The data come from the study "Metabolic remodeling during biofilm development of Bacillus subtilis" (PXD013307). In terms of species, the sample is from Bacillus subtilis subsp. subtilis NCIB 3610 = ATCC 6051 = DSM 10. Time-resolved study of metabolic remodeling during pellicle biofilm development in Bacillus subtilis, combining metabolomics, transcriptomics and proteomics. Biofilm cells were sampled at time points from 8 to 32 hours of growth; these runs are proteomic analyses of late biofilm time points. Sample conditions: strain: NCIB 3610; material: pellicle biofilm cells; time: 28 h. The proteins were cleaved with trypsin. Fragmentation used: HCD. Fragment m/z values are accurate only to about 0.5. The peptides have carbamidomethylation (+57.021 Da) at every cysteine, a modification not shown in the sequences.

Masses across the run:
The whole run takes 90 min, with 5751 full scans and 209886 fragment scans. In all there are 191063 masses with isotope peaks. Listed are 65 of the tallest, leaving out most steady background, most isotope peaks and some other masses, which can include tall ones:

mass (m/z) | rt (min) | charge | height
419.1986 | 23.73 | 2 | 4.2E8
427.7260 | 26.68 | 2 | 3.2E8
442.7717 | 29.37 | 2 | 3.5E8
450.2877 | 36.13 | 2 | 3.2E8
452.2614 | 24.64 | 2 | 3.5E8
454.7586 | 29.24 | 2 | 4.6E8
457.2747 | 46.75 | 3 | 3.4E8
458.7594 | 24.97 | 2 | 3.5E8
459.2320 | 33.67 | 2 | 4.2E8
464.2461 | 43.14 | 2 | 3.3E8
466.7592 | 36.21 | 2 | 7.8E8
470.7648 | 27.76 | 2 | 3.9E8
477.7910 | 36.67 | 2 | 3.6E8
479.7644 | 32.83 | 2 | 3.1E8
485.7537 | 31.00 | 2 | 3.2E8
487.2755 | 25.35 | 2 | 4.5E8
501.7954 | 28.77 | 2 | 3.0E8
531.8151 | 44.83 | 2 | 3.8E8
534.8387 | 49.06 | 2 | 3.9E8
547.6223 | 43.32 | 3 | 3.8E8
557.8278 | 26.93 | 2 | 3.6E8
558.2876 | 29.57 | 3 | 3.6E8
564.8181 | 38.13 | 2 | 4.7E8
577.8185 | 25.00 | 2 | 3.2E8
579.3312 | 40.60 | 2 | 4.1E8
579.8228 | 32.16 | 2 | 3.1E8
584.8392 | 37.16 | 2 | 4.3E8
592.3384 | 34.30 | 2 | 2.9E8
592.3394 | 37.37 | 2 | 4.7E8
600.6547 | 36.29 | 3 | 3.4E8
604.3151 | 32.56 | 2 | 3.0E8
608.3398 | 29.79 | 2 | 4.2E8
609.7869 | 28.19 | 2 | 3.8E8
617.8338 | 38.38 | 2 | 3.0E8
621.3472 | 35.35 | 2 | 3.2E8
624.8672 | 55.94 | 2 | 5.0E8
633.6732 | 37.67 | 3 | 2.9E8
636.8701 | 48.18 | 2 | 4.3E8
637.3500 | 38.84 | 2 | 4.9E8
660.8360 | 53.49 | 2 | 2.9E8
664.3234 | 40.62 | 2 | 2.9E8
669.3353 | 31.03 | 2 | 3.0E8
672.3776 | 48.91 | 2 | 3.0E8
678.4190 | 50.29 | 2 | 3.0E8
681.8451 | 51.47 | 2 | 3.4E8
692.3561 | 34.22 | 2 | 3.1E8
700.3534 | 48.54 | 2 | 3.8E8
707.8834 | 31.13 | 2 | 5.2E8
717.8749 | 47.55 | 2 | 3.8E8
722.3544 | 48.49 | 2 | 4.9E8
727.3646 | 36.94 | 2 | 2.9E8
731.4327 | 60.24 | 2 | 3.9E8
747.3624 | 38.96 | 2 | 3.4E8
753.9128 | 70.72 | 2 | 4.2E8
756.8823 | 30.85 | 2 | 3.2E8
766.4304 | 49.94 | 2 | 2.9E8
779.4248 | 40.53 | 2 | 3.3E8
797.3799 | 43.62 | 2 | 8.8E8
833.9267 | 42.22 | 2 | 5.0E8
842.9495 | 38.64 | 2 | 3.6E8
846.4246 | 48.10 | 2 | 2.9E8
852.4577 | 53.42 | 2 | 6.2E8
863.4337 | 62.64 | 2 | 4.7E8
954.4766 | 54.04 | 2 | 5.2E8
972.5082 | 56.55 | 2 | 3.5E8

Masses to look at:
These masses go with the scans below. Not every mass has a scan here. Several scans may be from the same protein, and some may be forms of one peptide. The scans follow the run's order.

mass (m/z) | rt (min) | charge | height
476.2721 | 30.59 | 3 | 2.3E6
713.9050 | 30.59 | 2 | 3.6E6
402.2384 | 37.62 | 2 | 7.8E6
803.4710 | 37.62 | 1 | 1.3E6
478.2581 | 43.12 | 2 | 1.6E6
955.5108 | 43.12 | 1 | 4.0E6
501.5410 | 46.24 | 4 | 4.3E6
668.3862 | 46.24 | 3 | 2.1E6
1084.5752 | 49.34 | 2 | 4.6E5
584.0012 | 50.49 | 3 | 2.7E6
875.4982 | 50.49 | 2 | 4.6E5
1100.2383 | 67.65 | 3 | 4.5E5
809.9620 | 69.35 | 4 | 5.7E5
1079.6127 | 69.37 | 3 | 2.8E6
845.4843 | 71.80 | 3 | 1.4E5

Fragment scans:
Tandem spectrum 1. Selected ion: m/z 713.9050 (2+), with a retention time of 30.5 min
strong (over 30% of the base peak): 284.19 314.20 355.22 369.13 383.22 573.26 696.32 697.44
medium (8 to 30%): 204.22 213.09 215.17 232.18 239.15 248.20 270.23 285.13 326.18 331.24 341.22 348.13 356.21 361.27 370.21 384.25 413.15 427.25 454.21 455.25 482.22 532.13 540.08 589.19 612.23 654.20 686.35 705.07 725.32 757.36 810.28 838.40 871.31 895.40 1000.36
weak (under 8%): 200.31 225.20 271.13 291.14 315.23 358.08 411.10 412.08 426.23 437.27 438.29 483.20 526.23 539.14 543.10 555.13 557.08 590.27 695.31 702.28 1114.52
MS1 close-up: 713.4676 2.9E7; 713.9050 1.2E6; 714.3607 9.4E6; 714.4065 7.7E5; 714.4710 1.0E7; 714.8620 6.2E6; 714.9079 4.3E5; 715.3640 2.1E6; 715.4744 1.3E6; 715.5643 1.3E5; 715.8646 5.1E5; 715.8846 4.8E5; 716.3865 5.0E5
Suggested sequence: RGEVVAIIGPSGSGK
Estimated confidence: 99%
From: Probable amino-acid import ATP-binding protein YxeO (yxeO, P54954)
Peaks accounted for: 204.22 y2+, 291.14 y3+, 326.18 b3-NH3+, 348.13 y4+, 532.13 y6+, 589.19 y7+, 590.27 y7+ isotope, 612.23 b6+, 702.28 y8+, 705.07 prec-H2O++, 725.32 b7+, 838.40 b8+, 895.40 b9+

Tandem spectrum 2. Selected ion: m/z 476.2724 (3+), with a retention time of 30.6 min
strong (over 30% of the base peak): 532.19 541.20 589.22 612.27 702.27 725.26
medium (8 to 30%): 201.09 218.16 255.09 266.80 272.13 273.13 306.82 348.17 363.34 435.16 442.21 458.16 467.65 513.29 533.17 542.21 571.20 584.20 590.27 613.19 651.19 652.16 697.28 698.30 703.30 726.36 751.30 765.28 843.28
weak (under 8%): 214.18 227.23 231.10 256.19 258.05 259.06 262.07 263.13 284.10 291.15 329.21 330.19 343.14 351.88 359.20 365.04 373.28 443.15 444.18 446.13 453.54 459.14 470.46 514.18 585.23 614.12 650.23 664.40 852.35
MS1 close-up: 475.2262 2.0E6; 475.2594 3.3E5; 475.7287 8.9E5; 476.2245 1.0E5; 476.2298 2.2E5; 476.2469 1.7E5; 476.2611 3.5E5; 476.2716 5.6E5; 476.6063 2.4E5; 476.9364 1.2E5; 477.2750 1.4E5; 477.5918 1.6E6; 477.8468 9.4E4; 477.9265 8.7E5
Same neutral mass as scan 1, at another charge and at about the same time. Shared peaks include that scan's b7+, y3+, y4+, y6+, y7+ and y8+.
Suggested sequence: RGEVVAIIGPSGSGK
Estimated confidence: 99%
From: Probable amino-acid import ATP-binding protein YxeO (yxeO, P54954)
Peaks accounted for: 214.18 b2+, 218.16 y5++, 266.80 y6++, 291.15 y3+, 306.82 b6++, 330.19 y4-H2O+, 343.14 b3+, 348.17 y4+, 363.34 b7++, 435.16 y5+, 442.21 b4+, 443.15 b4+ isotope, 513.29 a5+, 532.19 y6+, 533.17 y6+ isotope, 541.20 b5+, 542.21 b5+ isotope, 571.20 y7-H2O+, 589.22 y7+, 590.27 y7+ isotope, 612.27 b6+ or b13++, 702.27 y8+, 703.30 y8+ isotope, 725.26 b7+, 726.36 b7+ isotope

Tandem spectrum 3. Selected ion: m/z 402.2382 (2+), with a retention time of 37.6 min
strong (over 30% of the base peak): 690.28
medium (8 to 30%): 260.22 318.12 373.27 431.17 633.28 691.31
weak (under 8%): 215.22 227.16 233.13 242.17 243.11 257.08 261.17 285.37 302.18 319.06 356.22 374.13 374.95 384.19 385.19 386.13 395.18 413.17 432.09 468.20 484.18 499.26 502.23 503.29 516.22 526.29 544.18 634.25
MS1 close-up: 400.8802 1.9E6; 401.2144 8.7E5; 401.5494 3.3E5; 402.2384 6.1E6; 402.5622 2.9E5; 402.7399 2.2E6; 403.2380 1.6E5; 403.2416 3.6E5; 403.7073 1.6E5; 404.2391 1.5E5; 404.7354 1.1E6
Suggested sequence: IGMEILK
Estimated confidence: 99%
From: Probable amino-acid import ATP-binding protein YxeO (yxeO, P54954)
Peaks accounted for: 242.17 y2-H2O+, 260.22 y2+, 373.27 y3+, 413.17 b4-H2O+, 431.17 b4+, 432.09 b4+ isotope, 484.18 y4-H2O+, 502.23 y4+, 503.29 y4+ isotope, 516.22 a5+, 544.18 b5+, 633.28 y5+, 634.25 y5+ isotope, 690.28 y6+, 691.31 y6+ isotope

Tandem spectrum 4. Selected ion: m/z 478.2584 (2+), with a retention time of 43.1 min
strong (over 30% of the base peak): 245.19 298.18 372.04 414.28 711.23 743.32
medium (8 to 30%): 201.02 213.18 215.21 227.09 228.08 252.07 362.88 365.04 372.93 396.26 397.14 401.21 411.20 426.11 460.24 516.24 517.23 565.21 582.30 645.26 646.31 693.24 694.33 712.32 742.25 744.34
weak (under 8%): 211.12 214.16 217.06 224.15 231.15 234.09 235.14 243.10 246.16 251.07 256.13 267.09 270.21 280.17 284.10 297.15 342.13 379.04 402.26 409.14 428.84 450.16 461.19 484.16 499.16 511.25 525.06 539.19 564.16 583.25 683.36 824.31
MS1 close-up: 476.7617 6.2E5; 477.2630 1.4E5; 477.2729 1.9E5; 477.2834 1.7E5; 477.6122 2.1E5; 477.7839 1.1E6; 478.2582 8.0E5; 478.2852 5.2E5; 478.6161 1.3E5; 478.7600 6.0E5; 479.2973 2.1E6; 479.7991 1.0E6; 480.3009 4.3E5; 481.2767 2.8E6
Suggested sequence: QVGEPAELI
Estimated confidence: 99%
From: Probable amino-acid import ATP-binding protein YxeO (yxeO, P54954)
Peaks accounted for: 211.12 b2-NH3+, 227.09 y2-H2O+, 228.08 b2+, 245.19 y2+, 267.09 b3-H2O+, 396.26 b4-H2O+, 414.28 b4+, 511.25 b5+, 565.21 b6-NH3+, 582.30 b6+, 583.25 b6+ isotope, 683.36 a7+, 693.24 b7-H2O+, 711.23 b7+, 712.32 b7+ isotope, 824.31 b8+

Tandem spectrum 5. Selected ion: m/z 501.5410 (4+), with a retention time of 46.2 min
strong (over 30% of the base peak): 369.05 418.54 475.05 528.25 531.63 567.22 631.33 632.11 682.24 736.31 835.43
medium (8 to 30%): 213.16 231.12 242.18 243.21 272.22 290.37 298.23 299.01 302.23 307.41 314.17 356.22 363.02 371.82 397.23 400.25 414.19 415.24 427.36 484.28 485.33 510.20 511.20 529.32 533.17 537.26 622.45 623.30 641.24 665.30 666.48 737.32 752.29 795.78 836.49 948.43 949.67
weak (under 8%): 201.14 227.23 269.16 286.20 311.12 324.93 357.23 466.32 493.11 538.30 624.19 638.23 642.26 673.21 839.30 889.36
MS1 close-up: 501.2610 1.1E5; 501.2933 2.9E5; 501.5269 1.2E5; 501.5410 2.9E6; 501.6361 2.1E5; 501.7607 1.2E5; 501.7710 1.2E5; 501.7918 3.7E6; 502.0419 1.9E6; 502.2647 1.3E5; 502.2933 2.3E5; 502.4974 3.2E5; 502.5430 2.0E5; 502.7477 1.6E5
Suggested sequence: TALQNITEALIVAQHKPR
Estimated confidence: 99%
From: Probable amino-acid import ATP-binding protein YxeO (yxeO, P54954)
Peaks accounted for: 272.22 y2+, 286.20 b3+, 400.25 y3+, 414.19 b4+, 510.20 b5-H2O+, 511.20 b5-NH3+, 528.25 b5+ or b10++, 531.63 y9++, 537.26 y4+, 538.30 y4+ isotope, 567.22 y10++, 622.45 y11-H2O++, 631.33 y11++, 641.24 b6+, 642.26 b6+ isotope, 665.30 y5+, 666.48 y5+ isotope, 682.24 y12++, 736.31 y6+, 737.32 y6+ isotope, 835.43 y7+, 836.49 y7+ isotope, 948.43 y8+

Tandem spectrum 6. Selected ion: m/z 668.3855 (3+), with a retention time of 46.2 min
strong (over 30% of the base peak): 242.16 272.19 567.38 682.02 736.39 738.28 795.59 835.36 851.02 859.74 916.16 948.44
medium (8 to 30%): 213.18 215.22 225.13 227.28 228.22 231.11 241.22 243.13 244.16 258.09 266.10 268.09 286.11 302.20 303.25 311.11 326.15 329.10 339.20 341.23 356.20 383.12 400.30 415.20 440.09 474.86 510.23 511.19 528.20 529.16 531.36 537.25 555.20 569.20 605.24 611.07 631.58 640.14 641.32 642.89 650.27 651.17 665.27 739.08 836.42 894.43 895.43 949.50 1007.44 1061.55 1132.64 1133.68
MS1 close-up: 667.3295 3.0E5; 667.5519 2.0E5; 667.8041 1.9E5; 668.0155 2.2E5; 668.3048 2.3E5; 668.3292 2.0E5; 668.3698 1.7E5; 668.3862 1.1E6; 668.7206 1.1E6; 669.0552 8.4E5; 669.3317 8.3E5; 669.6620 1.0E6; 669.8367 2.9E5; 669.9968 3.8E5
Same neutral mass as scan 5, in a different charge state and at about the same time. Shared peaks include scan 5's y4+, y5+, y6+, y7+, y8+, y9++, y11++ and y12++.
Suggested sequence: TALQNITEALIVAQHKPR
Estimated confidence: 99%
From: Probable amino-acid import ATP-binding protein YxeO (yxeO, P54954)
Peaks accounted for: 258.09 a3+, 268.09 b3-H2O+, 272.19 y2+, 286.11 b3+, 400.30 y3+, 474.86 y8++, 510.23 b5-H2O+, 511.19 b5-NH3+, 528.20 b5+ or b10++, 531.36 y9++, 537.25 y4+, 631.58 y11++, 665.27 y5+, 682.02 y12++, 736.39 y6+, 738.28 y13++, 795.59 y14++, 835.36 y7+, 836.42 y7+ isotope, 859.74 y15++, 916.16 y16++, 948.44 y8+, 949.50 y8+ isotope, 1061.55 y9+, 1132.64 y10+, 1133.68 y10+ isotope

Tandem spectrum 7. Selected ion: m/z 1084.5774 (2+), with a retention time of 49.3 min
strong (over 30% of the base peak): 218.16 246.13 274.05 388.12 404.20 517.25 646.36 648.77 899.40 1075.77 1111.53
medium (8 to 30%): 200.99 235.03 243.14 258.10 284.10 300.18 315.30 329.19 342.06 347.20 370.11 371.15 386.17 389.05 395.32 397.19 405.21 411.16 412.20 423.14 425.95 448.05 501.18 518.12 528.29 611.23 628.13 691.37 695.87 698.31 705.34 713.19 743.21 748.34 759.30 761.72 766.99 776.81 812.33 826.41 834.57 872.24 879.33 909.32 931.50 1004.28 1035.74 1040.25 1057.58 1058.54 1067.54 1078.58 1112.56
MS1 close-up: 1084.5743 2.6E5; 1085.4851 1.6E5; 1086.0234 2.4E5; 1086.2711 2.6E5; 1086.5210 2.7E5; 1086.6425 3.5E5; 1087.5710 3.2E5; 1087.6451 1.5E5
Suggested sequence: CLNLLERPDQGLIEIGEAK
Estimated confidence: 99%
From: Probable amino-acid import ATP-binding protein YxeO (yxeO, P54954)
Peaks accounted for: 218.16 y2+, 246.13 a2+, 274.05 b2+, 347.20 y3+, 370.11 b3-H2O+, 371.15 b3-NH3+, 386.17 y4-H2O+, 388.12 b3+, 389.05 b3+ isotope, 404.20 y4+, 405.21 y4+ isotope, 501.18 b4+, 517.25 y5+, 518.12 y5+ isotope, 646.36 y6+, 648.77 b11++, 743.21 b6+, 759.30 y7+, 834.57 y15++, 899.40 b7+, 1057.58 y10+, 1058.54 y10+ isotope, 1075.77 prec-H2O++, 1111.53 b9+, 1112.56 b9+ isotope

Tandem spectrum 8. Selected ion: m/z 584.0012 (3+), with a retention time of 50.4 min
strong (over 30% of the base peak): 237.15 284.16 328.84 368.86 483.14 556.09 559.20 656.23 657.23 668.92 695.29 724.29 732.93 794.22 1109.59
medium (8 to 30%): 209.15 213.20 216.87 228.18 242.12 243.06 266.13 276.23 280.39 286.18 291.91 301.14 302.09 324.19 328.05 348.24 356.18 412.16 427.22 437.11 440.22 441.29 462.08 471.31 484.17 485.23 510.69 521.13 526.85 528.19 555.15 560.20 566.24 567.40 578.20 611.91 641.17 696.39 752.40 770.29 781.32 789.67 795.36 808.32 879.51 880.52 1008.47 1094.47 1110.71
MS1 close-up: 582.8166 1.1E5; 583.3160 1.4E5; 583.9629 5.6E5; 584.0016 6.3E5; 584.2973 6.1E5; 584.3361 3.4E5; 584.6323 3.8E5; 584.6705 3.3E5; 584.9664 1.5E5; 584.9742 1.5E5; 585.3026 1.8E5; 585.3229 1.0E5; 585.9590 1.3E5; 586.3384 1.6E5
Relative to scan 6, the neutral mass is about 253.15 Da lighter. The peaks in common include scan 6's b3+. Moved by the same mass, divided by the ion's charge: scan 6's y4+ to 284.16 (y2+ here), y5+ to 412.16 (y3+ here), y6+ to 483.14 (y4+ here), y8+ to 695.29 (y6+ here), y8++ to 348.24 (y6++ here).
Suggested sequence: TALQNITEALIVAQHK
Estimated confidence: 99%
From: Probable amino-acid import ATP-binding protein YxeO (yxeO, P54954)
Peaks accounted for: 242.12 y4++, 266.13 y2-H2O+, 284.16 y2+, 286.18 b3+, 348.24 y6++, 412.16 y3+, 427.22 b8-H2O++, 440.22 y8++, 483.14 y4+, 484.17 y4+ isotope, 526.85 y14+++, 528.19 b5+ or b10++, 555.15 y10++, 578.20 prec-H2O+++, 611.91 y11++, 641.17 b6+, 668.92 y12++, 695.29 y6+, 696.39 y6+ isotope, 732.93 y13++, 789.67 y14++, 808.32 y7+, 879.51 y8+, 880.52 y8+ isotope, 1008.47 y9+, 1109.59 y10+, 1110.71 y10+ isotope

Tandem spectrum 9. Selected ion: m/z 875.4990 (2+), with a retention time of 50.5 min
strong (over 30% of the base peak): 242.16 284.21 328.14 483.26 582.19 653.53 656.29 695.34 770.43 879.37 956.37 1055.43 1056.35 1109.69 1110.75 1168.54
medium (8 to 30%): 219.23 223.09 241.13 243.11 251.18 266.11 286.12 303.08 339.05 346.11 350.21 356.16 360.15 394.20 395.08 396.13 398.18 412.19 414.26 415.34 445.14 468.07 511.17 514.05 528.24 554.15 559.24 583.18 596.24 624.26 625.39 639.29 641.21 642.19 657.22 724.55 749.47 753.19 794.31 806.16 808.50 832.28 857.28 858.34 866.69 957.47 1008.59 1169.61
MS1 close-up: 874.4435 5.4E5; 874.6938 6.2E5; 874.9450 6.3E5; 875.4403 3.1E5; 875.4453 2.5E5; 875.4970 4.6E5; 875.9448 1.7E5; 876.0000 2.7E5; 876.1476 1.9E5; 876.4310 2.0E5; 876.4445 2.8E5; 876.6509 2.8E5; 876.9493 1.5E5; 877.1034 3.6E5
The same neutral mass as scan 8, in a different charge state and at about the same time. Recurring here: that scan's y2+, y3+, y4+, y6+, y7+, y8+, y9+ and y10+.
Suggested sequence: TALQNITEALIVAQHK
Estimated confidence: 99%
From: Probable amino-acid import ATP-binding protein YxeO (yxeO, P54954)
Peaks accounted for: 266.11 y2-H2O+, 284.21 y2+, 286.12 b3+, 394.20 y3-H2O+, 412.19 y3+, 414.26 b4+, 483.26 y4+, 511.17 b5-NH3+, 528.24 b5+, 582.19 y5+, 583.18 y5+ isotope, 624.26 b6-NH3+, 641.21 b6+, 642.19 b6+ isotope, 695.34 y6+, 808.50 y7+, 866.69 prec-H2O++, 879.37 y8+, 1008.59 y9+, 1055.43 b10+, 1056.35 b10+ isotope, 1109.69 y10+, 1110.75 y10+ isotope, 1168.54 b11+, 1169.61 b11+ isotope

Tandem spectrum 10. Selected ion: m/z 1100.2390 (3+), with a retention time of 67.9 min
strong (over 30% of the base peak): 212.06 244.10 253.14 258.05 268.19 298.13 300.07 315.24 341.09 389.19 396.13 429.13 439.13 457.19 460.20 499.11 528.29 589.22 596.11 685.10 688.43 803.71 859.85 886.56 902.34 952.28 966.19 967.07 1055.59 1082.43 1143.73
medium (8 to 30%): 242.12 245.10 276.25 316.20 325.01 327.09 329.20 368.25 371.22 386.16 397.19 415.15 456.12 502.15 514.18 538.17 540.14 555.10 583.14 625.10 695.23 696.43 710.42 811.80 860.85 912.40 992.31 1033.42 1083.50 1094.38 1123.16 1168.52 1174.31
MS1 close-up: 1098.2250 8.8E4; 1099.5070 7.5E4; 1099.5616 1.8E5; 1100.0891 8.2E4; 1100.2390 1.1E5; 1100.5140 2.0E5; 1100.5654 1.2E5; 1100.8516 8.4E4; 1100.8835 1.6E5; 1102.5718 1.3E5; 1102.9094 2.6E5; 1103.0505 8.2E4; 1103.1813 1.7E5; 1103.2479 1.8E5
Suggested sequence: no reliable match

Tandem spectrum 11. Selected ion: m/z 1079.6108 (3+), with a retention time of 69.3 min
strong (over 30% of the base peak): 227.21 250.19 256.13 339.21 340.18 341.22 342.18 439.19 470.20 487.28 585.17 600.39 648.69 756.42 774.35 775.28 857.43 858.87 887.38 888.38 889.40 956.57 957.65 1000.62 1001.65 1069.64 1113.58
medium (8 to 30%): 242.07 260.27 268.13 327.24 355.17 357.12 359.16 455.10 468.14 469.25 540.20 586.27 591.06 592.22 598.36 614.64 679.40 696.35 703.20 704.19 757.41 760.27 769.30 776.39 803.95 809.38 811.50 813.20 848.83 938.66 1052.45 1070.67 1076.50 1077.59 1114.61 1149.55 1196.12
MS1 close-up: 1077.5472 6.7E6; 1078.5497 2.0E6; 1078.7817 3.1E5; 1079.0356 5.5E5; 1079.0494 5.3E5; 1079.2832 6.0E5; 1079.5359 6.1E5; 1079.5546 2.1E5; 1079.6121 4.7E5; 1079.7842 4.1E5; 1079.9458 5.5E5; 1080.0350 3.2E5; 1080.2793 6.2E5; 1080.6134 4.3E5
Suggested sequence: ALAVNPHAILLDEPTSALDPELVTGVLQVIK
Estimated confidence: 99%
From: Probable amino-acid import ATP-binding protein YxeO (yxeO, P54954)
Peaks accounted for: 242.07 y2-H2O+, 256.13 b3+, 260.27 y2+, 355.17 b4+, 359.16 y3+, 469.25 b5+, 487.28 y4+, 600.39 y5+, 679.40 b13++, 703.20 b7+, 756.42 y7+, 757.41 y7+ isotope, 774.35 b8+, 857.43 y8+ or b17++, 887.38 b9+, 956.57 y9+, 1000.62 b10+, 1001.65 b10+ isotope, 1069.64 y10+, 1113.58 b11+, 1114.61 b11+ isotope

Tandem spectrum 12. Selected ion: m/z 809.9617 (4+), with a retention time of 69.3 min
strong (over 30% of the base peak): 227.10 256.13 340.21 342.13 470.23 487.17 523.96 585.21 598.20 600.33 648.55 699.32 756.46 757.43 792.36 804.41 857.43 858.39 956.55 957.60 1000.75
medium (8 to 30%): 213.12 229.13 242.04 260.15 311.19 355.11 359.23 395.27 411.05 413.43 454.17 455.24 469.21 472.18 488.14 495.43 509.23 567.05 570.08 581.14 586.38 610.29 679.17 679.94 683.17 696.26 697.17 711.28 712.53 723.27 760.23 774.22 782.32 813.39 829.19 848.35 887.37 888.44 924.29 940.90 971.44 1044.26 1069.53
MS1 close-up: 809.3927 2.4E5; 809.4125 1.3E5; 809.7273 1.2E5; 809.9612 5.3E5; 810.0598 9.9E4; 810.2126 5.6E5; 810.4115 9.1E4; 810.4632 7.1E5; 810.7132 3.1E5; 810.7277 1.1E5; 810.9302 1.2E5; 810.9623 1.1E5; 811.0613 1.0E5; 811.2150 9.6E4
Same neutral mass as scan 11, in a different charge state and at about the same time. The peaks in common include that scan's b9+, y2+, y3+, y4+, y5+, y7+, y9+ and y10+.
Suggested sequence: ALAVNPHAILLDEPTSALDPELVTGVLQVIK
Estimated confidence: 99%
From: Probable amino-acid import ATP-binding protein YxeO (yxeO, P54954)
Peaks accounted for: 256.13 b3+, 260.15 y2+, 355.11 b4+, 359.23 y3+, 469.21 b5+, 487.17 y4+, 600.33 y5+, 648.55 y12++, 699.32 y6+, 756.46 y7+, 757.43 y7+ isotope, 774.22 b8+, 848.35 b17-H2O++, 857.43 y8+, 858.39 y8+ isotope, 887.37 b9+, 956.55 y9+, 957.60 y9+ isotope, 971.44 b19++, 1069.53 y10+

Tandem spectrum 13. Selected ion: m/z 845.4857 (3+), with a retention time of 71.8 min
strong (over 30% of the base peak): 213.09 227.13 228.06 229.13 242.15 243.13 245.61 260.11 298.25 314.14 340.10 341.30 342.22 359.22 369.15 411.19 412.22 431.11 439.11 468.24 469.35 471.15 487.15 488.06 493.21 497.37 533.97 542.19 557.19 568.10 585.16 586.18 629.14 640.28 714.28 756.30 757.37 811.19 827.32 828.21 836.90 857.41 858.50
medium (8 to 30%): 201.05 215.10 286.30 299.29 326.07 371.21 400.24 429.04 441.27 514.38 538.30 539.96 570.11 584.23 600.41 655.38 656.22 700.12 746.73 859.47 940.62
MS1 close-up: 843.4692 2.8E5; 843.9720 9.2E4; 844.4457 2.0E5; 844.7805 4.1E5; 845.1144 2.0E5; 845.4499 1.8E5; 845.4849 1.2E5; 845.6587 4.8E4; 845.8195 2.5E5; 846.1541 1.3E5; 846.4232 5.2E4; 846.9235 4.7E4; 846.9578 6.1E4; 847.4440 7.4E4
Compared with scan 11, the neutral mass is about 702.38 Da lighter. Recurring here: that scan's y2+, y3+, y4+, y5+ and y7+. Shifted by that mass: scan 11's b11+ to 411.19 (b4+ here).
Suggested sequence: AILLDEPTSALDPELVTGVLQVIK
Estimated confidence: 90%
From: Probable amino-acid import ATP-binding protein YxeO (yxeO, P54954)
Peaks accounted for: 260.11 y2+, 359.22 y3+, 411.19 b4+, 487.15 y4+, 600.41 y5+, 655.38 b6+, 756.30 y7+, 757.37 y7+ isotope, 857.41 y8+, 940.62 y18++

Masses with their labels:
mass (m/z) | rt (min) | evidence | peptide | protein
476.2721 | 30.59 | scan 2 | RGEVVAIIGPSGSGK | yxeO
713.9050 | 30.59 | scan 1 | RGEVVAIIGPSGSGK | yxeO
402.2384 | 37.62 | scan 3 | IGMEILK | yxeO
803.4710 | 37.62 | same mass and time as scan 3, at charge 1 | IGMEILK | yxeO
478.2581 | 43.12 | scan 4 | QVGEPAELI | yxeO
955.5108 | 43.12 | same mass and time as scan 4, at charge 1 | QVGEPAELI | yxeO
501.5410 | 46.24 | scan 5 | TALQNITEALIVAQHKPR | yxeO
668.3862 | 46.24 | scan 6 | TALQNITEALIVAQHKPR | yxeO
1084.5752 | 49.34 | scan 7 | CLNLLERPDQGLIEIGEAK | yxeO
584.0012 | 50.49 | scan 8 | TALQNITEALIVAQHK | yxeO
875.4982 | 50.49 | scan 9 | TALQNITEALIVAQHK | yxeO
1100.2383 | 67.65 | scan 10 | no label | -
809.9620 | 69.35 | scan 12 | ALAVNPHAILLDEPTSALDPELVTGVLQVIK | yxeO
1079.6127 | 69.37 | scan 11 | ALAVNPHAILLDEPTSALDPELVTGVLQVIK | yxeO
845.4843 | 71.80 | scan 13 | AILLDEPTSALDPELVTGVLQVIK | yxeO

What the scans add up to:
- Scans 1, 2, 3, 4, 5, 6, 7, 8, 9, 11, 12 and 13: 8 peptides of Probable amino-acid import ATP-binding protein YxeO (yxeO, P54954). These scans cover residues 26-40, 46-64, 96-113, 119-125, 153-183 and 241-249 of its 249 residues.